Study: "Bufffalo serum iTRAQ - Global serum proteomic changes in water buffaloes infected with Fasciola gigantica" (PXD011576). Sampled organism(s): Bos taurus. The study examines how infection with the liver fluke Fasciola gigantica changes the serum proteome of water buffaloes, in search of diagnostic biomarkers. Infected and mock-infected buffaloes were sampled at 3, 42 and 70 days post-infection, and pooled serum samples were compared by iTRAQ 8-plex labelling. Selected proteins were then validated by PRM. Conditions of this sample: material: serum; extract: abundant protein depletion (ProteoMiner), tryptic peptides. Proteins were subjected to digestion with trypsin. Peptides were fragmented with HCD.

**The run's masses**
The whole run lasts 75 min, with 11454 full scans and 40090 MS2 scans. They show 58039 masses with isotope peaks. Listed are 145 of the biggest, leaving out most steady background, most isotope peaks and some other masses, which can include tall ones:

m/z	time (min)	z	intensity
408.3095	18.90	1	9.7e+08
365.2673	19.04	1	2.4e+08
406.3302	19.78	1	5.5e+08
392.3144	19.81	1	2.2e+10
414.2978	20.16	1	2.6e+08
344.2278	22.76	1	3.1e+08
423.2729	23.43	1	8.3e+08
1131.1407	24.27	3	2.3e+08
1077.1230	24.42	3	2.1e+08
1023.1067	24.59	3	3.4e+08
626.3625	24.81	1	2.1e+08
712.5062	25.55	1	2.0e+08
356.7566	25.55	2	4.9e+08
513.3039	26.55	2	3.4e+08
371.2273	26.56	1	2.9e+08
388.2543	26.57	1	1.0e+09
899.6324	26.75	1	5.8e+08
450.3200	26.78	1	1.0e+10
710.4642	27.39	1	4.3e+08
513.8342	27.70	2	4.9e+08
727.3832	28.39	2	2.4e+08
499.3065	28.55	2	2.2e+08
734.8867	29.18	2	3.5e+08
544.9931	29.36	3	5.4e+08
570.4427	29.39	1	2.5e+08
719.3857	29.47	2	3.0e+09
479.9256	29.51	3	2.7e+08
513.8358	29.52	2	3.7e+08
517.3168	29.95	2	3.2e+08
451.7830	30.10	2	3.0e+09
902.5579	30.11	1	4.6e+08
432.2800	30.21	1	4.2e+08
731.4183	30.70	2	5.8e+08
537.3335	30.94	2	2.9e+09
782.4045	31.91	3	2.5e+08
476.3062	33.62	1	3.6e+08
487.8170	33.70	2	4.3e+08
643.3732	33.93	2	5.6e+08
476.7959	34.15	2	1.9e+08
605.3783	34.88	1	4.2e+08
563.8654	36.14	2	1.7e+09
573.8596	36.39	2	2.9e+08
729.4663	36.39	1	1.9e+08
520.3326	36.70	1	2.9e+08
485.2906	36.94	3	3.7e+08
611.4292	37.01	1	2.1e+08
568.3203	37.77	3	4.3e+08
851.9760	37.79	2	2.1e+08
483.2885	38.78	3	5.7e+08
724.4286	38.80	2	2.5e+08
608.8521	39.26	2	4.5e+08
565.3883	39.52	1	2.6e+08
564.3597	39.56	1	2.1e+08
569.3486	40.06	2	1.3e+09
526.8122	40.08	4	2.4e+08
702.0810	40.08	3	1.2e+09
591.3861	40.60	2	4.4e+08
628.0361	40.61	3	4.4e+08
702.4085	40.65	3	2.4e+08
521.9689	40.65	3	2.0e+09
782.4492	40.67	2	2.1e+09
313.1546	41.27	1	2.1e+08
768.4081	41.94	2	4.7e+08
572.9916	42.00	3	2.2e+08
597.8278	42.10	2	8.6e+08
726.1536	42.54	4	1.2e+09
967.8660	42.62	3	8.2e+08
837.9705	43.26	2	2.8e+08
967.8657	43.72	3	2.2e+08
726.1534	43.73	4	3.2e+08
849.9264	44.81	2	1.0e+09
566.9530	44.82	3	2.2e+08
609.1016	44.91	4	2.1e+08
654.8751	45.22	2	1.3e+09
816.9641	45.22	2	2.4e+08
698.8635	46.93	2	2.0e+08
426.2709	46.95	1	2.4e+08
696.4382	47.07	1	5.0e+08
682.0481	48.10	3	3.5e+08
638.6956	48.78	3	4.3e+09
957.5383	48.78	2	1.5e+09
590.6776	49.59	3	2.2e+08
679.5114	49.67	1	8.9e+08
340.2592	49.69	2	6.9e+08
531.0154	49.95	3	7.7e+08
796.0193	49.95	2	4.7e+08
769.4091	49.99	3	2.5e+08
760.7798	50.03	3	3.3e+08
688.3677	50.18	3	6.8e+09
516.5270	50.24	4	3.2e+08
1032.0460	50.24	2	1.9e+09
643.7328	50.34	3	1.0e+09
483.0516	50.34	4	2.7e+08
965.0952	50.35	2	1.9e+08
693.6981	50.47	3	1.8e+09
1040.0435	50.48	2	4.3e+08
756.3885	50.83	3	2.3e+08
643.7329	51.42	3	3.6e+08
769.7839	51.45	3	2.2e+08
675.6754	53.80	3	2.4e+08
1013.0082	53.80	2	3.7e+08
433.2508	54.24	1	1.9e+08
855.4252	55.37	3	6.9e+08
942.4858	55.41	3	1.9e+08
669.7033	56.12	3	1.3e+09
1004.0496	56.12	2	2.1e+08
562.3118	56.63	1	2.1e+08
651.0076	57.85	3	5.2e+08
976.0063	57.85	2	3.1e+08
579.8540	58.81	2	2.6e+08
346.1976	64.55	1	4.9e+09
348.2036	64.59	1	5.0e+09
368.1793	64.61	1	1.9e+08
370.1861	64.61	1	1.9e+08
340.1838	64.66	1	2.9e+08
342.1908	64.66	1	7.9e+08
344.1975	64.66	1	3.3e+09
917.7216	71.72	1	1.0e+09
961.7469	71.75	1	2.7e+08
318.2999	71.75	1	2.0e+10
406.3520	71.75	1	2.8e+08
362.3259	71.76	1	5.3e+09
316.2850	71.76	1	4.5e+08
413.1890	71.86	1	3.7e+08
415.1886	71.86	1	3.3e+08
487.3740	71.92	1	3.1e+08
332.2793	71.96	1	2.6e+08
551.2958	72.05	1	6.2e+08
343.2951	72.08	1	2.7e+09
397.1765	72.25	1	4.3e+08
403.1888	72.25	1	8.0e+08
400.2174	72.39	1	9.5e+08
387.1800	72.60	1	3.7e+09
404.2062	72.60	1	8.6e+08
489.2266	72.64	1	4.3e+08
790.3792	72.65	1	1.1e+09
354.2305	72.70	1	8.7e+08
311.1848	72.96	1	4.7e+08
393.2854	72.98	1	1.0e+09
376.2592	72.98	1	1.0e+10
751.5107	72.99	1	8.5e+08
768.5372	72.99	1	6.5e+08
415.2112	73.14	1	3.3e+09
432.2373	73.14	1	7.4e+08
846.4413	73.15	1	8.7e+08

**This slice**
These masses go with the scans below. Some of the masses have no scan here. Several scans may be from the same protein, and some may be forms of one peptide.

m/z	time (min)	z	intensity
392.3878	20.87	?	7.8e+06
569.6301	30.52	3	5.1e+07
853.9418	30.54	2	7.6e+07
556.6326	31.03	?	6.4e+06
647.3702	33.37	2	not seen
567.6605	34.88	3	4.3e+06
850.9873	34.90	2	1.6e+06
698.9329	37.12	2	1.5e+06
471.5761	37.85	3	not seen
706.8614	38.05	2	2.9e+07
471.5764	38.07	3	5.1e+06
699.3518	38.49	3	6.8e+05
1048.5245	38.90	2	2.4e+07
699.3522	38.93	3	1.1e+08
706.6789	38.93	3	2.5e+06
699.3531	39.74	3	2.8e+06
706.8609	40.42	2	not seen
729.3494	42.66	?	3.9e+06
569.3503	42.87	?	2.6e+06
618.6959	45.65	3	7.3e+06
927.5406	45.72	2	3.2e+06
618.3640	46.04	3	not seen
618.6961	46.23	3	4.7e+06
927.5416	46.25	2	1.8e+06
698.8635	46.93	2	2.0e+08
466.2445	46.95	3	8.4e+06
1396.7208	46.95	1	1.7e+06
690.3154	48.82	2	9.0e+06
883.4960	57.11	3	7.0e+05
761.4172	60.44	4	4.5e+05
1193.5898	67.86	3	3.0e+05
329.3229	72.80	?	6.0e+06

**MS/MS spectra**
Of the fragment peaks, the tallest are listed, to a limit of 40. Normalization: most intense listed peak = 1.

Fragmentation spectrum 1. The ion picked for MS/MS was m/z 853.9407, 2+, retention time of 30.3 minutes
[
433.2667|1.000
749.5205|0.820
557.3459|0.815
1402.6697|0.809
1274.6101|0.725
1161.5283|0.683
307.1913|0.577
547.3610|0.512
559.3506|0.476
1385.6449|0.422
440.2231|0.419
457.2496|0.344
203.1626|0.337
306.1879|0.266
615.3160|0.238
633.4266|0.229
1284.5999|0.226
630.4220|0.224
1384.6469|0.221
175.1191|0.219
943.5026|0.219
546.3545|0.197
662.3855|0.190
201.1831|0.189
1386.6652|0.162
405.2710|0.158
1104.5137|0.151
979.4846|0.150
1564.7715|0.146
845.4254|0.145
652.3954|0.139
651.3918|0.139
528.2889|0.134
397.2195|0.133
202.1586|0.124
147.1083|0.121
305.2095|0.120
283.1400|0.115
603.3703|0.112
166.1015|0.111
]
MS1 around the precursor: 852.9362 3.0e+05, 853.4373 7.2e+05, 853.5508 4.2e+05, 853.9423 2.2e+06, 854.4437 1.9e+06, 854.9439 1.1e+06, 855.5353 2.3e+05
Peptide candidates:
1) [+304.2054]-QLGC[+58.0055]GSAISAPGGAR: very likely
Source protein: Scavenger receptor cysteine-rich domain-containing protein DMBT1 (DMBT1, A0A3Q1MI76, Bos taurus)
Peak identities: y1 at 175.1191; internal APGG at 283.1400; whole tag at 305.2095; a1 at 405.2710; b1 at 433.2667; y5-NH3 at 440.2231; y5 at 457.2496; y6 at 528.2889; b2 at 546.3545; b3 at 603.3703; y7 at 615.3160; p-NH3++ at 845.4254; y11 at 943.5026; b7 at 979.4846; y12 at 1104.5137; y13 at 1161.5283; y14 at 1274.6101

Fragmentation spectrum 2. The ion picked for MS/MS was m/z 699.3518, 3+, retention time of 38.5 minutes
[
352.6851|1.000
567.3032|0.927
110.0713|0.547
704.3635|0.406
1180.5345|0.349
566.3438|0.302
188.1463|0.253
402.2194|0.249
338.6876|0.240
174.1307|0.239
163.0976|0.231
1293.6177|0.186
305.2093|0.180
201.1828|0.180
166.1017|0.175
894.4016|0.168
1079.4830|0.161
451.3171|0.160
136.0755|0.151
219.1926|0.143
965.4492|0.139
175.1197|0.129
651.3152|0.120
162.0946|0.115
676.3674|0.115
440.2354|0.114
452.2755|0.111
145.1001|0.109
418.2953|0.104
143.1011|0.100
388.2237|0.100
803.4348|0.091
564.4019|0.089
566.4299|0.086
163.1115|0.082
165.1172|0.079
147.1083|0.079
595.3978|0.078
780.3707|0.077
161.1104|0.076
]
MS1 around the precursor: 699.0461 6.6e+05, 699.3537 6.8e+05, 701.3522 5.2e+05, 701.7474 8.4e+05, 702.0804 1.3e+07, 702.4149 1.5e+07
Peptide candidates:
1) [iTRAQ8plex]-FDHVITNANENYQAR: near certain
Source protein: Complement C1q subcomponent subunit B (C1QB, Q2KIV9, Bos taurus)
Peak identities: immonium H at 110.0713; immonium Y at 136.0755; y1 at 175.1197; whole tag at 305.2093; b3++ at 352.6851; b4++ at 402.2194; b1 at 452.2755; b2 at 567.3032; y5 at 651.3152; a3 at 676.3674; b3 at 704.3635; y6 at 780.3707; b4 at 803.4348; y7 at 894.4016; y8 at 965.4492; y9 at 1079.4830; y10 at 1180.5345; y11 at 1293.6177

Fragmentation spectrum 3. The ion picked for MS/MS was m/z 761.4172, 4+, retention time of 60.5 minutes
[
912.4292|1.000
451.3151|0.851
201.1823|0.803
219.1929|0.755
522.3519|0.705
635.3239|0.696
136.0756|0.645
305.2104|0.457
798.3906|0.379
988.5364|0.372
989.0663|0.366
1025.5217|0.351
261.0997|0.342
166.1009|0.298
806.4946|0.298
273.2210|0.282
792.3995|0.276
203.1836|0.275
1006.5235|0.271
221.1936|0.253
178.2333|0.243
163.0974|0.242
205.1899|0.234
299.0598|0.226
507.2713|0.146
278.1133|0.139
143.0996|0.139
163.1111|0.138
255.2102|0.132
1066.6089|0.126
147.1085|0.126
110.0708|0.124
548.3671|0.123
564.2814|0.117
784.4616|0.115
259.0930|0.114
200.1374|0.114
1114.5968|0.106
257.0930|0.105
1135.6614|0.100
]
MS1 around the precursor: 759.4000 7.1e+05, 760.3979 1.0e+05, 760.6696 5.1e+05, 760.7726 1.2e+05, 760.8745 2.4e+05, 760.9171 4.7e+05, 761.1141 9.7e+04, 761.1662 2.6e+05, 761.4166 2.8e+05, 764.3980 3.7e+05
Peptide candidates:
1) [iTRAQ8plex]-SDGAYNIFANDK[iTRAQ8plex]ESIGNLAK[iTRAQ8plex] picked at isotope +3: likely
2) [iTRAQ8plex]-SDGAYNIFAN[Deamidated]DK[iTRAQ8plex]ESIGNLAK[iTRAQ8plex] picked at isotope +2: long shot
A deamidated peptide is hard to tell from a heavier isotope of the unmodified one.
Source protein: Nidogen-1 (NID1, A6QNS6, Bos taurus)
Peak identities (top candidate): immonium Y at 136.0756; internal YN at 278.1133; whole tag at 305.2104; y1 at 451.3151; b2 at 507.2713; y2 at 522.3519; b3 at 564.2814; b4 at 635.3239; b5 at 798.3906; y5 at 806.4946; b6 at 912.4292; b7 at 1025.5217; y8 at 1135.6614

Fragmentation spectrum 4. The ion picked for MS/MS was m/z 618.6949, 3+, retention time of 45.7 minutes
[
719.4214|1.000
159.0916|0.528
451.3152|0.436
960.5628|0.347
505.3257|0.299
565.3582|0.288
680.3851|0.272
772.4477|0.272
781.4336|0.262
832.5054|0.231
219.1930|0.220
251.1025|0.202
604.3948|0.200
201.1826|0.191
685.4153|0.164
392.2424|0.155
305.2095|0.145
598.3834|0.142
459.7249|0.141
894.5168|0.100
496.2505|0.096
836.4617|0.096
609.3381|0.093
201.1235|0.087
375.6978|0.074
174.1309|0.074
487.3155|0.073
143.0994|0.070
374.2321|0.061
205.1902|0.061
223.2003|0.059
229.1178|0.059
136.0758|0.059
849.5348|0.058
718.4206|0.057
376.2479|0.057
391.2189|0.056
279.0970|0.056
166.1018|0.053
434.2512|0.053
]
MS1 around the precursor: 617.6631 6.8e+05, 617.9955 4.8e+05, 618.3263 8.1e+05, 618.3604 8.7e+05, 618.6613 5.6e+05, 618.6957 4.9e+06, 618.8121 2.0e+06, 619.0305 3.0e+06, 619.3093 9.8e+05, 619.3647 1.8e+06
Peptide candidates:
1) [iTRAQ8plex]-SLVDLQLTN[Deamidated]NK[iTRAQ8plex]: very likely
Source protein: Lumican (LUM, Q05443, Bos taurus)
Peak identities: internal DL-CO at 201.1235; internal DL at 229.1178; whole tag at 305.2095; y4++ at 391.2189; b1 at 392.2424; y1 at 451.3152; b2-H2O at 487.3155; b2 at 505.3257; y2 at 565.3582; b3 at 604.3948; y3 at 680.3851; b4 at 719.4214; y4 at 781.4336; b5 at 832.5054; y5 at 894.5168; b6 at 960.5628

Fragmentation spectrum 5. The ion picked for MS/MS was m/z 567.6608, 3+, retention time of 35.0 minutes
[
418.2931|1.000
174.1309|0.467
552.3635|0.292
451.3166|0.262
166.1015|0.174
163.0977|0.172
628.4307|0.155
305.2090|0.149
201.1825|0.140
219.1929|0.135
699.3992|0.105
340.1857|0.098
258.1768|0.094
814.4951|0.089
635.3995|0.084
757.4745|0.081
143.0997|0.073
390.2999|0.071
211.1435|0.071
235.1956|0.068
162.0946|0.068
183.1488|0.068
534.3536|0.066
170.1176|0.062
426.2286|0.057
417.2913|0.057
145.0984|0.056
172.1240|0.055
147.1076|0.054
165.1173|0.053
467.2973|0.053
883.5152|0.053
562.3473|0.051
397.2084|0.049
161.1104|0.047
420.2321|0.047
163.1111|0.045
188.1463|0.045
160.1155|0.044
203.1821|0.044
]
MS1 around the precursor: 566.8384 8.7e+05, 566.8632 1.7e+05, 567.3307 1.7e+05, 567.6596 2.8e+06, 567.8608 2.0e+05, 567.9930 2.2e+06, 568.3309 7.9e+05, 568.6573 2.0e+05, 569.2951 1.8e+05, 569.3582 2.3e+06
Peptide candidates:
1) [iTRAQ8plex]-LPLEGSTM[Oxidation]TK[iTRAQ8plex]: near certain
Source protein: Nidogen-1 (NID1, A6QNS6, Bos taurus)
Peak identities: internal PL-CO at 183.1488; internal PL at 211.1435; whole tag at 305.2090; internal PLE at 340.1857; a1 at 390.2999; internal PLEG at 397.2084; b1 at 418.2931; y1 at 451.3166; y2-H2O at 534.3536; y2 at 552.3635; b3 at 628.4307; y3-CH4SO at 635.3995; y3 at 699.3992; b4 at 757.4745; b5 at 814.4951; b6-H2O at 883.5152

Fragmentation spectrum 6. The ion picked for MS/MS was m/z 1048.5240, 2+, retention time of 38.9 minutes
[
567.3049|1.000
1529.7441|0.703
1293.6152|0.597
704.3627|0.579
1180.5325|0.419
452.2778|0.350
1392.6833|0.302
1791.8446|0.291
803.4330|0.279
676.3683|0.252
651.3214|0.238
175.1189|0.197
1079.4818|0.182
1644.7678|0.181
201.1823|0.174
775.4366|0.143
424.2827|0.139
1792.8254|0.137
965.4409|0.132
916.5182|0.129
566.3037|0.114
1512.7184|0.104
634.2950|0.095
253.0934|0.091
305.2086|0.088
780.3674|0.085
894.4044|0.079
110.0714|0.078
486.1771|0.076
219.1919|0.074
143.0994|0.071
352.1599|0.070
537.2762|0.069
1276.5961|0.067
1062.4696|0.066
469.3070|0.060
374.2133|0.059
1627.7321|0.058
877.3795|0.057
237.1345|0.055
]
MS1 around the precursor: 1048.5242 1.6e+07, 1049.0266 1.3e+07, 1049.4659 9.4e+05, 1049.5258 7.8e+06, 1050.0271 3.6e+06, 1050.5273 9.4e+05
Same neutral mass as scan 2, at another charge and at about the same time. Recurring here: scan 2's y1, y5, y6, y7, y8, y9, y10 and y11.
Peptide candidates:
1) [iTRAQ8plex]-FDHVITNANENYQAR: near certain
Source protein: Complement C1q subcomponent subunit B (C1QB, Q2KIV9, Bos taurus)
Peak identities: immonium H at 110.0714; y1 at 175.1189; internal HV at 237.1345; internal DH at 253.0934; internal DHV at 352.1599; y3 at 374.2133; a1 at 424.2827; b1 at 452.2778; y4 at 537.2762; b7++ at 566.3037; b2 at 567.3049; y5-NH3 at 634.2950; y5 at 651.3214; a3 at 676.3683; b3 at 704.3627; a4 at 775.4366; y6 at 780.3674; b4 at 803.4330; y7-NH3 at 877.3795; y7 at 894.4044; b5 at 916.5182; y8 at 965.4409; y9 at 1079.4818; y10 at 1180.5325; y11-NH3 at 1276.5961; y11 at 1293.6152; y12 at 1392.6833; y13-NH3 at 1512.7184; y13 at 1529.7441; y14-NH3 at 1627.7321; y14 at 1644.7678

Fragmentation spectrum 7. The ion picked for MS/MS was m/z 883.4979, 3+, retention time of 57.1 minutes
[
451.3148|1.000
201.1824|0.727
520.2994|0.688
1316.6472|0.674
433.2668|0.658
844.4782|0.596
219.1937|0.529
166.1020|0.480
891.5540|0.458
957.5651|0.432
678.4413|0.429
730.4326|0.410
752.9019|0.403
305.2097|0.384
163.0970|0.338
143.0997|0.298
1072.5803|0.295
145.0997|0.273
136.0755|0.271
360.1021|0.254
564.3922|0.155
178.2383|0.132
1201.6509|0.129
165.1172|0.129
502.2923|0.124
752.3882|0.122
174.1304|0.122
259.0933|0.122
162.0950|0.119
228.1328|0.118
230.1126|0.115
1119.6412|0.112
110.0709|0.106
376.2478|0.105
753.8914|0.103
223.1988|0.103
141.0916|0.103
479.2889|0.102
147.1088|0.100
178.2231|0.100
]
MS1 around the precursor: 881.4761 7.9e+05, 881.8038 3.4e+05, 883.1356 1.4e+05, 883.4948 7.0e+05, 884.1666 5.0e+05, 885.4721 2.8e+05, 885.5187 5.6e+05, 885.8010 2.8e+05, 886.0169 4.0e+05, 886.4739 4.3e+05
Peptide candidates:
1) [iTRAQ8plex]-QSPINIDEDLTQVNVNLK[iTRAQ8plex]: near certain
Source protein: Receptor-type tyrosine-protein phosphatase zeta (PTPRZ1, F1MGK5, Bos taurus)
Peak identities: internal IN at 228.1328; internal TQ at 230.1126; whole tag at 305.2097; internal DED at 360.1021; b1 at 433.2668; y1 at 451.3148; b2-H2O at 502.2923; b2 at 520.2994; y2 at 564.3922; y3 at 678.4413; b4 at 730.4326; b5 at 844.4782; y5 at 891.5540; b6 at 957.5651; b7 at 1072.5803; b8 at 1201.6509; b9 at 1316.6472

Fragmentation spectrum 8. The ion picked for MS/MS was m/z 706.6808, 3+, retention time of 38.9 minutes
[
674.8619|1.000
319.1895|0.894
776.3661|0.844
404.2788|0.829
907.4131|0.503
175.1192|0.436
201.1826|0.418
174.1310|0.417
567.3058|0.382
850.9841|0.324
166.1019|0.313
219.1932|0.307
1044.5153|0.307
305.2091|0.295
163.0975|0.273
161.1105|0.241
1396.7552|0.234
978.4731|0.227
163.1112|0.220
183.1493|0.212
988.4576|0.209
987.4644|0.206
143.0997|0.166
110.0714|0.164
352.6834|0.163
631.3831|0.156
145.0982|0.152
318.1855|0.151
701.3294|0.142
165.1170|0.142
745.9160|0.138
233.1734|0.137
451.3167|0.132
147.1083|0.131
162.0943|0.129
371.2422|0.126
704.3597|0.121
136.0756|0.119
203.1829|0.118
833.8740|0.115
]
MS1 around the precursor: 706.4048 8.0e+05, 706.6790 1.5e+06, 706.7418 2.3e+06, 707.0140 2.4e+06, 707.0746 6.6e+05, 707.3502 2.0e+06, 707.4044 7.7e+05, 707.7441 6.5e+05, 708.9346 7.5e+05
Peptide candidates: not identified

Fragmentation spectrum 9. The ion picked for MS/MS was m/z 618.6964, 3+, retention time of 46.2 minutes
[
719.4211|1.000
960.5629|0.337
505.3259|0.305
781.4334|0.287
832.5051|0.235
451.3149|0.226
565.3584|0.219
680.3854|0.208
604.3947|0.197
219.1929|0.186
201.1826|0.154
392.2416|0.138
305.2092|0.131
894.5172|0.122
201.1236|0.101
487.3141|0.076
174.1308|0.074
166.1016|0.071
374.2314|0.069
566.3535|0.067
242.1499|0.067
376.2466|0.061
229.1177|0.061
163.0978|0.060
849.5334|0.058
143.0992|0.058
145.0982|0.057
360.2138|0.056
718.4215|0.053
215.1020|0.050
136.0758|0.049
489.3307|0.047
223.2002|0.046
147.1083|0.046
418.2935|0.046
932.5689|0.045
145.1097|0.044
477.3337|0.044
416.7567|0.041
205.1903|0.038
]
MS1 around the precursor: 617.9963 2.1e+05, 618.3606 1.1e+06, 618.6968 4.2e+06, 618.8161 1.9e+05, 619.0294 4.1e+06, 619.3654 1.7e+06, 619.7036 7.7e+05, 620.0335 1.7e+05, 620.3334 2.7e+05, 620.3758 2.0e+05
Same precursor as scan 4 and at about the same time. Shared peaks include scan 4's b4, b5, b6, y1, y2, y3, y4 and y5.
Peptide candidates:
1) [iTRAQ8plex]-SLVDLQLTN[Deamidated]NK[iTRAQ8plex]: very likely
2) [iTRAQ8plex]-SLVDLQLTNN[Deamidated]K[iTRAQ8plex]: long shot
The site of the modification is ambiguous.
Source protein: Lumican (LUM, Q05443, Bos taurus)
Peak identities (top candidate): internal DL-CO at 201.1236; internal VD at 215.1020; internal DL at 229.1177; internal LQ at 242.1499; whole tag at 305.2092; b1 at 392.2416; y1 at 451.3149; a2 at 477.3337; b2-H2O at 487.3141; b2 at 505.3259; y2 at 565.3584; b3 at 604.3947; y3 at 680.3854; b4 at 719.4211; y4 at 781.4334; b5 at 832.5051; y5 at 894.5172; a6 at 932.5689; b6 at 960.5629

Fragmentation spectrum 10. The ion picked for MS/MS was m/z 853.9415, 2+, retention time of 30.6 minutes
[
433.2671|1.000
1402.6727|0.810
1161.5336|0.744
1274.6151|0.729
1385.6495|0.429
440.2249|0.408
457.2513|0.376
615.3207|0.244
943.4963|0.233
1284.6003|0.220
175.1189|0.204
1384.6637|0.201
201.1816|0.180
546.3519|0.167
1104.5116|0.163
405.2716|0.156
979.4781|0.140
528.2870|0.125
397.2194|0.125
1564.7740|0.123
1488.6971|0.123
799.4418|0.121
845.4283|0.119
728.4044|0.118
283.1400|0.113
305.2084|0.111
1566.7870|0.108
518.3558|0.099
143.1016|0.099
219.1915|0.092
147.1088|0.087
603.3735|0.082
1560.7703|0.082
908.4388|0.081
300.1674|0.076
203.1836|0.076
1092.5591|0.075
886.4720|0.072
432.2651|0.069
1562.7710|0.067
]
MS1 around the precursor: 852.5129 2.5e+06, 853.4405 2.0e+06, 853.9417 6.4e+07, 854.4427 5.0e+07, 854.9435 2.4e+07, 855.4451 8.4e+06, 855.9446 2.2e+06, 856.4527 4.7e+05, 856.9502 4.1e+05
Same precursor as scan 1 and at about the same time. The peaks in common include that scan's y1, y5, y6, y7, y11, y12, y13 and y14.
Peptide candidates:
1) [+304.2054]-QLGC[+58.0055]GSAISAPGGAR: very likely
Source protein: Scavenger receptor cysteine-rich domain-containing protein DMBT1 (DMBT1, A0A3Q1MI76, Bos taurus)
Peak identities: y1 at 175.1189; internal APGG at 283.1400; a1 at 405.2716; b1 at 433.2671; y5-NH3 at 440.2249; y5 at 457.2513; a2 at 518.3558; y6 at 528.2870; b2 at 546.3519; b3 at 603.3735; y7 at 615.3207; y8 at 728.4044; y9 at 799.4418; p-NH3++ at 845.4283; y10 at 886.4720; b6 at 908.4388; y11 at 943.4963; b7 at 979.4781; b8 at 1092.5591; y12 at 1104.5116; y13 at 1161.5336; y14 at 1274.6151

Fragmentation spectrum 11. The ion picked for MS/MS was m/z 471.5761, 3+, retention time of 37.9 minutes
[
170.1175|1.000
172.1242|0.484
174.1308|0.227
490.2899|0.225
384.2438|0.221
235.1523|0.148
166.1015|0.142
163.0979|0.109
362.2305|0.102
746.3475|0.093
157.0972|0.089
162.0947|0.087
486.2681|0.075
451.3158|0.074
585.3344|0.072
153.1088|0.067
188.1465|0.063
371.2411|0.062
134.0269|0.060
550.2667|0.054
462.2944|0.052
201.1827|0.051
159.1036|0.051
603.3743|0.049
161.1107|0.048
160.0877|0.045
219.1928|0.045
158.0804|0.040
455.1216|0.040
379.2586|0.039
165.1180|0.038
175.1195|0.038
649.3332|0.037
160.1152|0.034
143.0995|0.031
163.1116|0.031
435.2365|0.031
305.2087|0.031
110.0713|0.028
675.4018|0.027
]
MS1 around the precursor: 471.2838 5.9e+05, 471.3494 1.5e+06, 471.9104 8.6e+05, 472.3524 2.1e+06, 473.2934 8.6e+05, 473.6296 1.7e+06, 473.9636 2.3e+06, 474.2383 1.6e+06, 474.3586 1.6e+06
Peptide candidates:
1) [+304.2054]-GQLC[+58.0055]VDLM[+15.9949]R: very likely
Source protein: Complement C1q subcomponent subunit B (C1QB, Q2KIV9, Bos taurus)
Peak identities: y1 at 175.1195; whole tag at 305.2087; b1 at 362.2305; y3-CH4SO at 371.2411; y3 at 435.2365; a2 at 462.2944; y4-CH4SO at 486.2681; b2 at 490.2899; y4 at 550.2667; y5-CH4SO at 585.3344; b3 at 603.3743; y5 at 649.3332; y6-CH4SO at 746.3475

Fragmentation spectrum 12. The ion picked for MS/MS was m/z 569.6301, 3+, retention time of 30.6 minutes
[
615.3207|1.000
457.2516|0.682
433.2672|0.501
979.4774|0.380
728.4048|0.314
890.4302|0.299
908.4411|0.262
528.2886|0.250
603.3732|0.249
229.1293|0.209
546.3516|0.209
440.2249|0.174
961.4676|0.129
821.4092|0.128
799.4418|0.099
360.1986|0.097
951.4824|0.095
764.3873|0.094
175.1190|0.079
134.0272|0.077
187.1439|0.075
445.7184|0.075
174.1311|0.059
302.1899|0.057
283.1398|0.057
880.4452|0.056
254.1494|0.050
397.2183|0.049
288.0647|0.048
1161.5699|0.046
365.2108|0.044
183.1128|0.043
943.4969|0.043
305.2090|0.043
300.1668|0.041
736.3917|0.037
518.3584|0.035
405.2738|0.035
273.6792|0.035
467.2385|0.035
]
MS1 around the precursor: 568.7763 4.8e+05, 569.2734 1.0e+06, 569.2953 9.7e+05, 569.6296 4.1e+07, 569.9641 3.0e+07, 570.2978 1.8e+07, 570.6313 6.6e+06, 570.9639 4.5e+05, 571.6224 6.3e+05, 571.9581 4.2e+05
The same neutral mass as scan 10, in a different charge state and at about the same time. Recurring here: scan 10's b7, y1, y5, y6, y7, y8, y9 and y11.
Peptide candidates:
1) [+304.2054]-QLGC[+58.0055]GSAISAPGGAR: very likely
Source protein: Scavenger receptor cysteine-rich domain-containing protein DMBT1 (DMBT1, A0A3Q1MI76, Bos taurus)
Peak identities: y1 at 175.1190; y5++ at 229.1293; internal APGG at 283.1398; y4 at 360.1986; a1 at 405.2738; b1 at 433.2672; y5-NH3 at 440.2249; y5 at 457.2516; a2 at 518.3584; y6 at 528.2886; b2 at 546.3516; b3 at 603.3732; y7 at 615.3207; y8 at 728.4048; a4 at 736.3917; b4 at 764.3873; y9 at 799.4418; b5 at 821.4092; a6 at 880.4452; b6-H2O at 890.4302; b6 at 908.4411; y11 at 943.4969; a7 at 951.4824; b7-H2O at 961.4676; b7 at 979.4774

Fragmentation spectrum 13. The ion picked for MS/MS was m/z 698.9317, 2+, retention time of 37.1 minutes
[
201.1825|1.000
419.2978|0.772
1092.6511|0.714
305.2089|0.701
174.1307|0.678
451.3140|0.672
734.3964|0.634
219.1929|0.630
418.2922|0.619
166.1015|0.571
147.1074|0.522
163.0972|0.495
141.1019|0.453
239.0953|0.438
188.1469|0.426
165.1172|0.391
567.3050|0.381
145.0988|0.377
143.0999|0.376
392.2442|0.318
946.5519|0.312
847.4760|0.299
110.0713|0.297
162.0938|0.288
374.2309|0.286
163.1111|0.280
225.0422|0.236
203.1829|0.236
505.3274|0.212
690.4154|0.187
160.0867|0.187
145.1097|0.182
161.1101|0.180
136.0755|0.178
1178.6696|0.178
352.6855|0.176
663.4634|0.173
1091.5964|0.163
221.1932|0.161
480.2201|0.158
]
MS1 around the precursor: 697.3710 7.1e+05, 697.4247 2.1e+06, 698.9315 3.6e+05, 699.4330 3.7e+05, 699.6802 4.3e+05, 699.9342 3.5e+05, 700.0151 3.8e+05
Peptide candidates:
1) [iTRAQ8plex]-SINDLVK[iTRAQ8plex]: long shot
2) [iTRAQ8plex]-SLNDLVK[iTRAQ8plex]: long shot
I/L variants: identical fragment masses.
Source protein: Multimerin-1 (MMRN1, A0A3Q1M2H1, Bos taurus), if the peptide is right
Peak identities (top candidate): whole tag at 305.2089; b1 at 392.2442; y1 at 451.3140; b2 at 505.3274; y3 at 663.4634; p-NH3++ at 690.4154; b4 at 734.3964; b5 at 847.4760; b6 at 946.5519

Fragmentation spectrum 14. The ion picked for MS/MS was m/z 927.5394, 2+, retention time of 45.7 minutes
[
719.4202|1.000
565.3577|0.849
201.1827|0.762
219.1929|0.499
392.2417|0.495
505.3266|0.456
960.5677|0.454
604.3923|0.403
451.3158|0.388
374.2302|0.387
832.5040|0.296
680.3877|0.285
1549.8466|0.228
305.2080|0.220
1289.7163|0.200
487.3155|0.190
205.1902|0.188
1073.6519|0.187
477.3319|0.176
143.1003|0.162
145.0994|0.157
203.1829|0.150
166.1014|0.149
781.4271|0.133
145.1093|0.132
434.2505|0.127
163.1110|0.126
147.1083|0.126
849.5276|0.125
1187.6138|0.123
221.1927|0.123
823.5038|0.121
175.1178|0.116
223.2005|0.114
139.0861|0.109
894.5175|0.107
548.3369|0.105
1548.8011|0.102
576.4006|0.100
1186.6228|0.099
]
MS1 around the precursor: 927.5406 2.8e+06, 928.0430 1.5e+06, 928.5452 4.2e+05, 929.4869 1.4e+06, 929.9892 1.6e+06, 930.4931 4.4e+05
The same neutral mass as scan 4, in a different charge state and at about the same time. Recurring here: scan 4's b4, b5, b6, y1, y2, y3, y4 and y5.
Peptide candidates:
1) [iTRAQ8plex]-SLVDLQLTN[Deamidated]NK[iTRAQ8plex]: near certain
Source protein: Lumican (LUM, Q05443, Bos taurus)
Peak identities: b1 at 392.2417; y1 at 451.3158; a2 at 477.3319; b2-H2O at 487.3155; b2 at 505.3266; y2-NH3 at 548.3369; y2 at 565.3577; a3 at 576.4006; b3 at 604.3923; y3 at 680.3877; b4 at 719.4202; y4 at 781.4271; b5 at 832.5040; y5 at 894.5175; b6 at 960.5677; b7 at 1073.6519; b9 at 1289.7163

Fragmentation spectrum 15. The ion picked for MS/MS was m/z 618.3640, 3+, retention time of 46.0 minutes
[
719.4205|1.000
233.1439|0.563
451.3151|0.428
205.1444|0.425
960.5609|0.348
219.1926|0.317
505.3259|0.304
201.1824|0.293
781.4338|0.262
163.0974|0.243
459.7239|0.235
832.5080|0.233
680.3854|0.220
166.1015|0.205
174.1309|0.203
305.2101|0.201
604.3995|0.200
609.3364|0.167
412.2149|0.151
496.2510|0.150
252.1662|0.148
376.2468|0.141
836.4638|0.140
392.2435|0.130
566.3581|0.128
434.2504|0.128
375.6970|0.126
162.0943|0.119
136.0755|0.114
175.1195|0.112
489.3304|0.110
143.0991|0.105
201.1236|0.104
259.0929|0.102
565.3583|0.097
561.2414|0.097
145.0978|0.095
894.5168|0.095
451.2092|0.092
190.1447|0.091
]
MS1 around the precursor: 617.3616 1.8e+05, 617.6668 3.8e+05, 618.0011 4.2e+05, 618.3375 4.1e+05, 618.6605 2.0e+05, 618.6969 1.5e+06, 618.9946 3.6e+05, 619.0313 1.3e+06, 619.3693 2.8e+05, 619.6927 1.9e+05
Compared with scan 4, the neutral mass is about 0.99 Da lighter. The peaks in common include scan 4's b1, b2, b3, b4, b5, b6, y1 and y2.
Peptide candidates:
1) [iTRAQ8plex]-SLVDLQLTNNK[iTRAQ8plex]: very likely
Source protein: Lumican (LUM, Q05443, Bos taurus)
Peak identities: whole tag at 305.2101; b1 at 392.2435; y1 at 451.3151; b2 at 505.3259; y2 at 565.3583; b3 at 604.3995; b4 at 719.4205; b5 at 832.5080; b6 at 960.5609

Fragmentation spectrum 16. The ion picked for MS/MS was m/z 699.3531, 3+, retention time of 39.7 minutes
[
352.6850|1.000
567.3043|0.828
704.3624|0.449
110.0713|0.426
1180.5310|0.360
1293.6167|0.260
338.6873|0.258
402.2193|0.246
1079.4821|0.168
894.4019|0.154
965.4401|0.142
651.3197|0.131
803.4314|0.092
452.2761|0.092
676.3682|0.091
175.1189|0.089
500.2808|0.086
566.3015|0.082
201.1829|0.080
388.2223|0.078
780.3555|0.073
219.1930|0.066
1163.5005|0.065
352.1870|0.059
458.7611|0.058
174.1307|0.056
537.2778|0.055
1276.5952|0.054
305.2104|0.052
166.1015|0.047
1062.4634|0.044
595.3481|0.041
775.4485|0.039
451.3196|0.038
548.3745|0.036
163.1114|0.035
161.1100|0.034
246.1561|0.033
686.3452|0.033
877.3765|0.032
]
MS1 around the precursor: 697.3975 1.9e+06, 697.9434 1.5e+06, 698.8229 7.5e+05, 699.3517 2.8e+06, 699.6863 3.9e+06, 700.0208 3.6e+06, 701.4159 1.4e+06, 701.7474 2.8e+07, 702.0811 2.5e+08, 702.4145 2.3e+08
Same precursor as scan 2. The peaks in common include that scan's y1, y5, y6, y7, y8, y9, y10 and y11.
Peptide candidates:
1) [iTRAQ8plex]-FDHVITNANENYQAR: near certain
Source protein: Complement C1q subcomponent subunit B (C1QB, Q2KIV9, Bos taurus)
Peak identities: immonium H at 110.0713; y1 at 175.1189; y2 at 246.1561; whole tag at 305.2104; b3++ at 352.6850; b4++ at 402.2193; b1 at 452.2761; b5++ at 458.7611; b6-H2O++ at 500.2808; y4 at 537.2778; b7++ at 566.3015; b2 at 567.3043; y5 at 651.3197; a3 at 676.3682; b3-H2O at 686.3452; b3 at 704.3624; y6 at 780.3555; b4 at 803.4314; y7-NH3 at 877.3765; y7 at 894.4019; y8 at 965.4401; y9-NH3 at 1062.4634; y9 at 1079.4821; y10-NH3 at 1163.5005; y10 at 1180.5310; y11-NH3 at 1276.5952; y11 at 1293.6167

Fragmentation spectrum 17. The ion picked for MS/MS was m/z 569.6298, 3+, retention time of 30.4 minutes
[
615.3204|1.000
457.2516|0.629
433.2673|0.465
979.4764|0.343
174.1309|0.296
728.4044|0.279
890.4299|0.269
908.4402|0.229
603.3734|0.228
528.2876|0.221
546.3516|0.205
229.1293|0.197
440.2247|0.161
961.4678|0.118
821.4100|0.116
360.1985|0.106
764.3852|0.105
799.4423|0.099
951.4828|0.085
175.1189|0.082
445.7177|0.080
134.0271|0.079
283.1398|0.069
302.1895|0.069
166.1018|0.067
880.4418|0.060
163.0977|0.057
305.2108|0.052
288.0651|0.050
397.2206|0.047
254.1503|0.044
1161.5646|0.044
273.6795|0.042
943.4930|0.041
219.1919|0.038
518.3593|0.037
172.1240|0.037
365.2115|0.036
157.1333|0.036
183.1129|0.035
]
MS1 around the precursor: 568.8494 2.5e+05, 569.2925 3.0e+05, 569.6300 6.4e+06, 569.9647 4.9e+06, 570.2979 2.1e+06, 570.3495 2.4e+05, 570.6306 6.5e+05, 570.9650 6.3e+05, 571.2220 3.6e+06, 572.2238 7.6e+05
Same neutral mass as scan 1, in a different charge state and at about the same time. The peaks in common include scan 1's b2, b3, b7, y1, y5, y6, y7 and y11.
Peptide candidates:
1) [+304.2054]-QLGC[+58.0055]GSAISAPGGAR: very likely
Source protein: Scavenger receptor cysteine-rich domain-containing protein DMBT1 (DMBT1, A0A3Q1MI76, Bos taurus)
Peak identities: y1 at 175.1189; y5++ at 229.1293; internal APGG at 283.1398; whole tag at 305.2108; y4 at 360.1985; b1 at 433.2673; y5-NH3 at 440.2247; y5 at 457.2516; a2 at 518.3593; y6 at 528.2876; b2 at 546.3516; b3 at 603.3734; y7 at 615.3204; y8 at 728.4044; b4 at 764.3852; y9 at 799.4423; b5 at 821.4100; a6 at 880.4418; b6-H2O at 890.4299; b6 at 908.4402; y11 at 943.4930; a7 at 951.4828; b7-H2O at 961.4678; b7 at 979.4764

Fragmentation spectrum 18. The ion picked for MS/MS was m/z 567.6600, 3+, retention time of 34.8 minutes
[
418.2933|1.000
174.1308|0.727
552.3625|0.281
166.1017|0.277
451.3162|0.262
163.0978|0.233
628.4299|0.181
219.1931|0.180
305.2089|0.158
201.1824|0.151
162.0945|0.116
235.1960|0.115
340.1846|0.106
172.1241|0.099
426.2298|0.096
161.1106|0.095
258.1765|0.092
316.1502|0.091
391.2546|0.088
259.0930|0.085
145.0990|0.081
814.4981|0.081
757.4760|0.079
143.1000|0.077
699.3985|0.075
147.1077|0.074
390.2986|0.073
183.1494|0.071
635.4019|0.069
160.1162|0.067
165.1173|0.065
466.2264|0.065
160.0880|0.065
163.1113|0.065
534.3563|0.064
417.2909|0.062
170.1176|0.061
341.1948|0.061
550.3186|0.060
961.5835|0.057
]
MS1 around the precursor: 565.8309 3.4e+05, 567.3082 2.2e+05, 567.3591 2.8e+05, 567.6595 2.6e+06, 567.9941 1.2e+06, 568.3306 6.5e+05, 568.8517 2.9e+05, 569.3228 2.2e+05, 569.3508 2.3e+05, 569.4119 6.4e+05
Same precursor as scan 5 and at about the same time. Recurring here: scan 5's b1, b3, b4, b5, y1, y2 and y3.
Peptide candidates:
1) [iTRAQ8plex]-LPLEGSTM[Oxidation]TK[iTRAQ8plex]: near certain
Source protein: Nidogen-1 (NID1, A6QNS6, Bos taurus)
Peak identities: whole tag at 305.2089; internal PLE at 340.1846; y3-H2O++ at 341.1948; a1 at 390.2986; b1 at 418.2933; y1 at 451.3162; y2-H2O at 534.3563; y2 at 552.3625; b3 at 628.4299; y3-CH4SO at 635.4019; y3 at 699.3985; b4 at 757.4760; b5 at 814.4981

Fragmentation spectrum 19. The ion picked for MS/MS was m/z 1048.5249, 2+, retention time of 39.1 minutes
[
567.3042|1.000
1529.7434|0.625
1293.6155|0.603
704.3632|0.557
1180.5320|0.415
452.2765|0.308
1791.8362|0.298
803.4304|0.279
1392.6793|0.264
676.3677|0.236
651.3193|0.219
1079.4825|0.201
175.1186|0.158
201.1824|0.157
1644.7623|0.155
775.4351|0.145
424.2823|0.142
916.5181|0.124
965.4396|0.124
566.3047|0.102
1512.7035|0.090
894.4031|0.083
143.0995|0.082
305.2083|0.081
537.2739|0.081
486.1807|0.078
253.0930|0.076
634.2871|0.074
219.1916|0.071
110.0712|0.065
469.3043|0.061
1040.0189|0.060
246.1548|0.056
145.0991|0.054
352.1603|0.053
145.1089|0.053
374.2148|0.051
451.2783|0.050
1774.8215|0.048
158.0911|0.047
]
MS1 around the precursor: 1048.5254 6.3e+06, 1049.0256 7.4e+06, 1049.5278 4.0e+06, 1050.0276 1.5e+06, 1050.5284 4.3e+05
Same neutral mass as scan 2, at another charge. Shared peaks include scan 2's b4, y1, y5, y7, y8, y9, y10 and y11.
Peptide candidates:
1) [iTRAQ8plex]-FDHVITNANENYQAR: near certain
Source protein: Complement C1q subcomponent subunit B (C1QB, Q2KIV9, Bos taurus)
Peak identities: immonium H at 110.0712; y1-NH3 at 158.0911; y1 at 175.1186; y2 at 246.1548; internal DH at 253.0930; internal DHV at 352.1603; y3 at 374.2148; a1 at 424.2823; b1 at 452.2765; y4 at 537.2739; b7++ at 566.3047; b2 at 567.3042; y5-NH3 at 634.2871; y5 at 651.3193; a3 at 676.3677; b3 at 704.3632; a4 at 775.4351; b4 at 803.4304; y7 at 894.4031; b5 at 916.5181; y8 at 965.4396; p-NH3++ at 1040.0189; y9 at 1079.4825; y10 at 1180.5320; y11 at 1293.6155; y12 at 1392.6793; y13-NH3 at 1512.7035; y13 at 1529.7434; y14 at 1644.7623

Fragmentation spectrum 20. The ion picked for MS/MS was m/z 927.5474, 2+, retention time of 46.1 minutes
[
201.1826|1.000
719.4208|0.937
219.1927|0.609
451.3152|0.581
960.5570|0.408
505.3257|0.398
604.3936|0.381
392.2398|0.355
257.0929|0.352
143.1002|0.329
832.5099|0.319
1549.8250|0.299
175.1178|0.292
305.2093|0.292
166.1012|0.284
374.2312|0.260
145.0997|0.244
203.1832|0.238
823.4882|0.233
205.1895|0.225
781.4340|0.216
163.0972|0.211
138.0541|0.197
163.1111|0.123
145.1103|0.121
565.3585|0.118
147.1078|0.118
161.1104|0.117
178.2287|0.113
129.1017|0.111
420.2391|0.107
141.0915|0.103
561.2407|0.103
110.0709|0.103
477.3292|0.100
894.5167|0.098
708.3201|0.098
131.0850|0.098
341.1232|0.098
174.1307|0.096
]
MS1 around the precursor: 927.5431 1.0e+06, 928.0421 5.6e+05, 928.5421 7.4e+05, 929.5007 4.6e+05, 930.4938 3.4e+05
Same neutral mass as scan 9, at another charge and at about the same time. Recurring here: that scan's b3, b4, b5, b6, y1, y2, y4 and y5.
Peptide candidates:
1) [iTRAQ8plex]-SLVDLQLTN[Deamidated]NK[iTRAQ8plex]: likely
2) [iTRAQ8plex]-SLVDLQLTNN[Deamidated]K[iTRAQ8plex]: long shot
Source protein: Lumican (LUM, Q05443, Bos taurus)
Peak identities (top candidate): whole tag at 305.2093; b1 at 392.2398; y1 at 451.3152; a2 at 477.3292; b2 at 505.3257; y2 at 565.3585; b3 at 604.3936; b4 at 719.4208; y4 at 781.4340; b5 at 832.5099; y5 at 894.5167; b6 at 960.5570

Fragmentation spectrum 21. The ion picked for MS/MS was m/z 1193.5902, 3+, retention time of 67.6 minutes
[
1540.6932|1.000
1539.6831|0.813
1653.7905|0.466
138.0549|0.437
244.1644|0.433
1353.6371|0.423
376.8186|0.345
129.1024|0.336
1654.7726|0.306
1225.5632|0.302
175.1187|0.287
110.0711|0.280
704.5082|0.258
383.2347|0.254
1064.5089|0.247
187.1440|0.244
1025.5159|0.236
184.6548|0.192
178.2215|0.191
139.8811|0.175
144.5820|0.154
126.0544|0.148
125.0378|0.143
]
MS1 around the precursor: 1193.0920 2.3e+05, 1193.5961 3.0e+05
Peptide candidates: no confident match

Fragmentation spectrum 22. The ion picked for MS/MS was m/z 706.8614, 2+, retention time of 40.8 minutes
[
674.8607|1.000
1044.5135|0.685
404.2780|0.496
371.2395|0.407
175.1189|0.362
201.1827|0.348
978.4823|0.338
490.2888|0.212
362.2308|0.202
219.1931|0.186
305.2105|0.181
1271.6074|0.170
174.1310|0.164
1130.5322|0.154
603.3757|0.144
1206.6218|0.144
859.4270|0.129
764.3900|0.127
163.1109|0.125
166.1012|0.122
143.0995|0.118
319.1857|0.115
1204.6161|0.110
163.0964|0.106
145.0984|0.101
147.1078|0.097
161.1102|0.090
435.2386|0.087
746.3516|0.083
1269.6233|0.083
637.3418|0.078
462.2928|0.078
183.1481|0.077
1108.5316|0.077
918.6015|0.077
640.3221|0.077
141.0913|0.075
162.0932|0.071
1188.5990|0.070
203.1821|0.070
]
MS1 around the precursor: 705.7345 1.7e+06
The same neutral mass as scan 11, in a different charge state, but 3 min later. The peaks in common include scan 11's b1, b2, b3, y1 and y3.
Peptide candidates:
1) [+304.2054]-GQLC[+58.0055]VDLM[+15.9949]R: very likely
Source protein: Complement C1q subcomponent subunit B (C1QB, Q2KIV9, Bos taurus)
Peak identities: y1 at 175.1189; whole tag at 305.2105; b1 at 362.2308; y3-CH4SO at 371.2395; y3 at 435.2386; a2 at 462.2928; b2 at 490.2888; b3 at 603.3757; p-CH4SO++ at 674.8607; y6-CH4SO at 746.3516; b4 at 764.3900; y7-CH4SO at 859.4270; b6 at 978.4823

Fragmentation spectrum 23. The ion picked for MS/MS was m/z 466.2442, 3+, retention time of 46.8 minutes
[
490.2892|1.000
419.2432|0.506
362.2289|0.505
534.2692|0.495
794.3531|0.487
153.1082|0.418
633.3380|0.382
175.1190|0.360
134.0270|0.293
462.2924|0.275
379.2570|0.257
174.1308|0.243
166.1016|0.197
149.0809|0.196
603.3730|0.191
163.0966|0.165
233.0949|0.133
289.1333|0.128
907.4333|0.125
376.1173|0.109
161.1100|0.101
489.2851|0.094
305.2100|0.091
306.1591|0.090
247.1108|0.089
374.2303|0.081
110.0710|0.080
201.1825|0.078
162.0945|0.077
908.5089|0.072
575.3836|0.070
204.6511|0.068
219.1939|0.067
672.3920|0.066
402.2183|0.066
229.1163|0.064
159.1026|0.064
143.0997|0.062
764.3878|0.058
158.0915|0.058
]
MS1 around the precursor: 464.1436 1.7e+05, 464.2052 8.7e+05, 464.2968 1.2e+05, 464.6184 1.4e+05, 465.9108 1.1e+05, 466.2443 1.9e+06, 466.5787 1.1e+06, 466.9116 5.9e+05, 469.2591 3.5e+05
Relative to scan 11, the neutral mass is about 16.00 Da lighter. Recurring here: that scan's b1, b2, b3 and y1. Shifted by that mass: scan 11's y3 to 419.2432, y4 to 534.2692, y5 to 633.3380.
Peptide candidates:
1) [+304.2054]-GQLC[+58.0055]VDLMR: very likely
Source protein: Complement C1q subcomponent subunit B (C1QB, Q2KIV9, Bos taurus)
Peak identities: y1-NH3 at 158.0915; y1 at 175.1190; internal DL at 229.1163; y2-NH3 at 289.1333; whole tag at 305.2100; y2 at 306.1591; b1 at 362.2289; internal C[+58.0055]VD at 376.1173; y3-NH3 at 402.2183; y3 at 419.2432; a2 at 462.2924; b2 at 490.2892; y4 at 534.2692; a3 at 575.3836; b3 at 603.3730; y5 at 633.3380; b4 at 764.3878; y6 at 794.3531; y7 at 907.4333

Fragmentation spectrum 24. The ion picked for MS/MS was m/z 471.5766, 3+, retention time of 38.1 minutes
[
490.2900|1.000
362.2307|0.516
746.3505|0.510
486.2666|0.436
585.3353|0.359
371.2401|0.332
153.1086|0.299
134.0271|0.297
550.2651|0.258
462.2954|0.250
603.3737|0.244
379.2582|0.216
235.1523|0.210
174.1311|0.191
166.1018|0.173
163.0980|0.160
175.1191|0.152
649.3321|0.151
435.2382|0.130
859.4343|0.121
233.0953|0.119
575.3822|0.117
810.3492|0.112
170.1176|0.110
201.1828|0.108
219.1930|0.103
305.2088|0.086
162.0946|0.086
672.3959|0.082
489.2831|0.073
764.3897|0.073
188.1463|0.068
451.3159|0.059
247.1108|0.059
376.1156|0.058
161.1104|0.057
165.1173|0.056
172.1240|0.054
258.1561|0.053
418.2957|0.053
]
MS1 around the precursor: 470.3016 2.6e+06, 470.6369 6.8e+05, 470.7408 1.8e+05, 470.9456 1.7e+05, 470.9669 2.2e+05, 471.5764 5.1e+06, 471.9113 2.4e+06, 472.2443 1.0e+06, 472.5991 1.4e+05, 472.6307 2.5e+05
The same neutral mass as scan 22, at another charge, but 3 min earlier. The peaks in common include scan 22's b1, b2, b3, b4, y1 and y3.
Peptide candidates:
1) [+304.2054]-GQLC[+58.0055]VDLM[+15.9949]R: very likely
Source protein: Complement C1q subcomponent subunit B (C1QB, Q2KIV9, Bos taurus)
Peak identities: y1 at 175.1191; y2-CH4SO at 258.1561; b1 at 362.2307; y3-CH4SO at 371.2401; internal C[+58.0055]VD at 376.1156; y3 at 435.2382; a2 at 462.2954; y4-CH4SO at 486.2666; b2 at 490.2900; y4 at 550.2651; a3 at 575.3822; y5-CH4SO at 585.3353; b3 at 603.3737; y5 at 649.3321; y6-CH4SO at 746.3505; b4 at 764.3897; y6 at 810.3492; y7-CH4SO at 859.4343

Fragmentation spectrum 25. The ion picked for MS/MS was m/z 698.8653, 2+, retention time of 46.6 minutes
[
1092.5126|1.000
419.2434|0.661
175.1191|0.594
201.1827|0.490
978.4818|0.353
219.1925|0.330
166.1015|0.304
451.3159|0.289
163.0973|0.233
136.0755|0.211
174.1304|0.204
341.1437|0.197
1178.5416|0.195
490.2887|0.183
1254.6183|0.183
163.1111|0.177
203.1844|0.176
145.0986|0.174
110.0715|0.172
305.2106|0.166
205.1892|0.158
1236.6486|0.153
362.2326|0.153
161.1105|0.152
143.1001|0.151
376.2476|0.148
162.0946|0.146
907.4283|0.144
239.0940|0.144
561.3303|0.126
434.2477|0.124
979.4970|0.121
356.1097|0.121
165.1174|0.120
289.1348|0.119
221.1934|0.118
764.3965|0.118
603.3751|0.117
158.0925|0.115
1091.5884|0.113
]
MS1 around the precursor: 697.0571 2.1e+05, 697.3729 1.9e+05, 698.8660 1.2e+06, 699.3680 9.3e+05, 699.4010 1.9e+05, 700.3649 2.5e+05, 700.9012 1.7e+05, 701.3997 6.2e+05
Same neutral mass as scan 23, in a different charge state and at about the same time. Recurring here: scan 23's b1, b2, b3, b4, y1, y3 and y7.
Peptide candidates:
1) [+304.2054]-GQLC[+58.0055]VDLMR: very likely
Source protein: Complement C1q subcomponent subunit B (C1QB, Q2KIV9, Bos taurus)
Peak identities: y1-NH3 at 158.0925; y1 at 175.1191; y2-NH3 at 289.1348; whole tag at 305.2106; b1 at 362.2326; y3 at 419.2434; b2 at 490.2887; b3 at 603.3751; b4 at 764.3965; y7 at 907.4283; b6 at 978.4818; b7 at 1091.5884

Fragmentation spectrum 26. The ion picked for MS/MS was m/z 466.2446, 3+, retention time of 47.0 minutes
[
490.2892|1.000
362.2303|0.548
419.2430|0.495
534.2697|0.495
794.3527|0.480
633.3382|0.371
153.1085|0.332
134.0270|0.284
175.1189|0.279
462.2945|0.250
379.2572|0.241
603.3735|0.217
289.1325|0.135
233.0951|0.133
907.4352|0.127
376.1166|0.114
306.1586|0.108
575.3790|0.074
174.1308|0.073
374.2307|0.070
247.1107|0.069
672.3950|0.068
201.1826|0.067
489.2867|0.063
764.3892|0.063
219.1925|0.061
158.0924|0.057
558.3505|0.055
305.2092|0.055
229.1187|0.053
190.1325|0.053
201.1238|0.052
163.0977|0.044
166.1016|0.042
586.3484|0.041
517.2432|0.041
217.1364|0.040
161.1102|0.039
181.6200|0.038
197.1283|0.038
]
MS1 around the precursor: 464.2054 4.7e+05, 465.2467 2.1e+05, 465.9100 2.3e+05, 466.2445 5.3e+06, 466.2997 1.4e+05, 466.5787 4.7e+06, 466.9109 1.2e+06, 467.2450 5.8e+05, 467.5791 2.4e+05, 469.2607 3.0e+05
The same precursor as scan 23 and at about the same time. The peaks in common include scan 23's b4, y1, y2, y3, y4, y5, y6 and y7.
Peptide candidates:
1) [+304.2054]-GQLC[+58.0055]VDLMR: very likely
Source protein: Complement C1q subcomponent subunit B (C1QB, Q2KIV9, Bos taurus)
Peak identities: y1-NH3 at 158.0924; y1 at 175.1189; internal DL-CO at 201.1238; internal DL at 229.1187; y2-NH3 at 289.1325; whole tag at 305.2092; y2 at 306.1586; b1 at 362.2303; internal C[+58.0055]VD at 376.1166; y3 at 419.2430; a2 at 462.2945; b2 at 490.2892; y4-NH3 at 517.2432; y4 at 534.2697; a3 at 575.3790; b3-NH3 at 586.3484; b3 at 603.3735; y5 at 633.3382; b4 at 764.3892; y6 at 794.3527; y7 at 907.4352

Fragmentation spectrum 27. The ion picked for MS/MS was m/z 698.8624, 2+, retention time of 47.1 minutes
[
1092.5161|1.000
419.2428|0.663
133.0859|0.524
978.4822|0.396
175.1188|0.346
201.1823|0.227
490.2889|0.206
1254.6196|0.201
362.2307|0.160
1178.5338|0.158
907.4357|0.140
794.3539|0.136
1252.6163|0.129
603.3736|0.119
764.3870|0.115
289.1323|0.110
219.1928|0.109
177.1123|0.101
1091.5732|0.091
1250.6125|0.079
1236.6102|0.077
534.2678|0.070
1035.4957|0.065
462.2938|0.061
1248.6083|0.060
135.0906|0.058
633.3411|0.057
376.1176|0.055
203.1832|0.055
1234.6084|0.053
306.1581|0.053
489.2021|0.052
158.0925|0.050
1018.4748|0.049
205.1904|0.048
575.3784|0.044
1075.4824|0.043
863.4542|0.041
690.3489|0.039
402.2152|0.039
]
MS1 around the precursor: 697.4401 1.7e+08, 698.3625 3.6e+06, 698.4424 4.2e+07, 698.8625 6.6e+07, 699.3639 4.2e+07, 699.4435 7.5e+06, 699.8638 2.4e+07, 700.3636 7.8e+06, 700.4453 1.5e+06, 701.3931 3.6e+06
The same neutral mass as scan 23, at another charge and at about the same time. The peaks in common include scan 23's b4, y1, y2, y3, y4, y5, y6 and y7.
Peptide candidates:
1) [+304.2054]-GQLC[+58.0055]VDLMR: very likely
Source protein: Complement C1q subcomponent subunit B (C1QB, Q2KIV9, Bos taurus)
Peak identities: y1-NH3 at 158.0925; y1 at 175.1188; y2-NH3 at 289.1323; y2 at 306.1581; b1 at 362.2307; internal C[+58.0055]VD at 376.1176; y3-NH3 at 402.2152; y3 at 419.2428; a2 at 462.2938; internal LC[+58.0055]VD at 489.2021; b2 at 490.2889; y4 at 534.2678; a3 at 575.3784; b3 at 603.3736; y5 at 633.3411; p-NH3++ at 690.3489; b4 at 764.3870; y6 at 794.3539; b5 at 863.4542; y7 at 907.4357; b6 at 978.4822; y8-NH3 at 1018.4748; y8 at 1035.4957; b7 at 1091.5732

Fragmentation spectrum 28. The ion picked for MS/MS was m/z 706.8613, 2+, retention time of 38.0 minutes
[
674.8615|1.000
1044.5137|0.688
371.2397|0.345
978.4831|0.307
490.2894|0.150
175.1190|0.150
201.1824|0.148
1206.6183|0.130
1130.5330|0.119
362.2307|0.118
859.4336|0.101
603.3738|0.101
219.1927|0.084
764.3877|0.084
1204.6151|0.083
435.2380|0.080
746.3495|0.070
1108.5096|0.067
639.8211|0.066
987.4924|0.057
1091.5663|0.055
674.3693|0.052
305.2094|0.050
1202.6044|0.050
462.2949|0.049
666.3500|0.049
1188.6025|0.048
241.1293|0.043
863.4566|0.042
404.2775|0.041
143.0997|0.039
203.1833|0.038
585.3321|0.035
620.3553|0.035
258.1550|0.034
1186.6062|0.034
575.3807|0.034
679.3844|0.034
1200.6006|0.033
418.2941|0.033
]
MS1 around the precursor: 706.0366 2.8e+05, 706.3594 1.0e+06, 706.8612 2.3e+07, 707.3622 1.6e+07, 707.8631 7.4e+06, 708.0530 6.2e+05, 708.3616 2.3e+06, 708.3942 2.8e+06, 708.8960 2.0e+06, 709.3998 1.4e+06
The same neutral mass as scan 24, in a different charge state and at about the same time. Recurring here: scan 24's b1, b2, b3, b4, y1 and y3.
Peptide candidates:
1) [+304.2054]-GQLC[+58.0055]VDLM[+15.9949]R: very likely
Source protein: Complement C1q subcomponent subunit B (C1QB, Q2KIV9, Bos taurus)
Peak identities: y1 at 175.1190; y2-CH4SO at 258.1550; whole tag at 305.2094; b1 at 362.2307; y3-CH4SO at 371.2397; y3 at 435.2380; a2 at 462.2949; b2 at 490.2894; a3 at 575.3807; y5-CH4SO at 585.3321; b3 at 603.3738; p-CH4SO++ at 674.8615; y6-CH4SO at 746.3495; b4 at 764.3877; y7-CH4SO at 859.4336; b5 at 863.4566; b6 at 978.4831; y8-CH4SO at 987.4924; b7 at 1091.5663

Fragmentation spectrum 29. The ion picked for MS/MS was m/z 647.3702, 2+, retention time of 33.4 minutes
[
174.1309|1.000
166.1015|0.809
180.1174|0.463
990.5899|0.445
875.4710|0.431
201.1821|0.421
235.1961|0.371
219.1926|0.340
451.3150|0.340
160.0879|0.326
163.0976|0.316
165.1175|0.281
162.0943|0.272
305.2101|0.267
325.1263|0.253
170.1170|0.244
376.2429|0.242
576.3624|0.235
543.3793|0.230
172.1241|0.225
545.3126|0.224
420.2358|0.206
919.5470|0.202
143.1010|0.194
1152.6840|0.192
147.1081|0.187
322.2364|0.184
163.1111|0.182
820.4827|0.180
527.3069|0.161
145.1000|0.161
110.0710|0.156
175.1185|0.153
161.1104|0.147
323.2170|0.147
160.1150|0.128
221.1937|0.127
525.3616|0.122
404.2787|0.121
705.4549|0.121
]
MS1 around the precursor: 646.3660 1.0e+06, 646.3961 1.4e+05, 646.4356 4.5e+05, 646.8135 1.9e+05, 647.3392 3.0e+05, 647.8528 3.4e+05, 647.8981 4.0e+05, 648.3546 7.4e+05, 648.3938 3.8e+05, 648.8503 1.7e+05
Peptide candidates: unassigned

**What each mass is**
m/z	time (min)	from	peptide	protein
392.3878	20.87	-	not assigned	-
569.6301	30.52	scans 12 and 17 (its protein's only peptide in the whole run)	[+304.2054]-QLGC[+58.0055]GSAISAPGGAR	DMBT1 (rests on one peptide)
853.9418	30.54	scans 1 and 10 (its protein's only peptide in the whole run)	[+304.2054]-QLGC[+58.0055]GSAISAPGGAR	DMBT1 (rests on one peptide)
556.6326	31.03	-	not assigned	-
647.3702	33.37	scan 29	not assigned	-
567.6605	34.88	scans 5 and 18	[iTRAQ8plex]-LPLEGSTM[Oxidation]TK[iTRAQ8plex]	NID1
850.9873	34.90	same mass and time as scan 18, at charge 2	[iTRAQ8plex]-LPLEGSTM[Oxidation]TK[iTRAQ8plex]	NID1
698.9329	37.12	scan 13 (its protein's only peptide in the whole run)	[iTRAQ8plex]-SINDLVK[iTRAQ8plex] (only a guess)	MMRN1, if the peptide is right (rests on one peptide)
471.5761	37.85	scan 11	[+304.2054]-GQLC[+58.0055]VDLM[+15.9949]R	C1QB
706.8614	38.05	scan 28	[+304.2054]-GQLC[+58.0055]VDLM[+15.9949]R	C1QB
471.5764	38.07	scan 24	[+304.2054]-GQLC[+58.0055]VDLM[+15.9949]R	C1QB
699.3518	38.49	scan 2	[iTRAQ8plex]-FDHVITNANENYQAR	C1QB
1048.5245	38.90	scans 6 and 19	[iTRAQ8plex]-FDHVITNANENYQAR	C1QB
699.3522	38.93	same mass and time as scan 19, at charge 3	[iTRAQ8plex]-FDHVITNANENYQAR	C1QB
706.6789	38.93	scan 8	not assigned	-
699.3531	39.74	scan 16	[iTRAQ8plex]-FDHVITNANENYQAR	C1QB
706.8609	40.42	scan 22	[+304.2054]-GQLC[+58.0055]VDLM[+15.9949]R	C1QB
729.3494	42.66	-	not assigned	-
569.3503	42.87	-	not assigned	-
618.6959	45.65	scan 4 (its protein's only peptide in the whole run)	[iTRAQ8plex]-SLVDLQLTN[Deamidated]NK[iTRAQ8plex]	LUM (rests on one peptide)
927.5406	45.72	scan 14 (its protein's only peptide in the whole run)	[iTRAQ8plex]-SLVDLQLTN[Deamidated]NK[iTRAQ8plex]	LUM (rests on one peptide)
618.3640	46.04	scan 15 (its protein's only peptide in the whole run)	[iTRAQ8plex]-SLVDLQLTNNK[iTRAQ8plex]	LUM (rests on one peptide)
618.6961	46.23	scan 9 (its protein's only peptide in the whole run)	[iTRAQ8plex]-SLVDLQLTN[Deamidated]NK[iTRAQ8plex] (site uncertain)	LUM (rests on one peptide)
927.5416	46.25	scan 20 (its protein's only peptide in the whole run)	[iTRAQ8plex]-SLVDLQLTN[Deamidated]NK[iTRAQ8plex] (uncertain)	LUM (rests on one peptide)
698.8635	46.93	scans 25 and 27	[+304.2054]-GQLC[+58.0055]VDLMR	C1QB
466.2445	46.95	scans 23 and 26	[+304.2054]-GQLC[+58.0055]VDLMR	C1QB
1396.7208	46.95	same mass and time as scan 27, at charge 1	[+304.2054]-GQLC[+58.0055]VDLMR	C1QB
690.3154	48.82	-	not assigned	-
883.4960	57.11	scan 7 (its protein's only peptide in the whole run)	[iTRAQ8plex]-QSPINIDEDLTQVNVNLK[iTRAQ8plex]	PTPRZ1 (rests on one peptide)
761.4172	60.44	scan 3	[iTRAQ8plex]-SDGAYNIFANDK[iTRAQ8plex]ESIGNLAK[iTRAQ8plex] picked at isotope +3 (uncertain)	NID1
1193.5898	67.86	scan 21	not assigned	-
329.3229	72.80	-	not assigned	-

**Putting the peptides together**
- Scans 2, 6, 11, 16, 19, 22, 23, 24, 25, 26, 27 and 28: 2 peptides of Complement C1q subcomponent subunit B (C1QB, Q2KIV9, Bos taurus). These scans cover residues 136-150 and 172-180 of its 247 residues.
- Scans 3, 5 and 18: 2 peptides of Nidogen-1 (NID1, A6QNS6, Bos taurus). These scans cover residues 232-251 and 951-960 of its 1241 residues.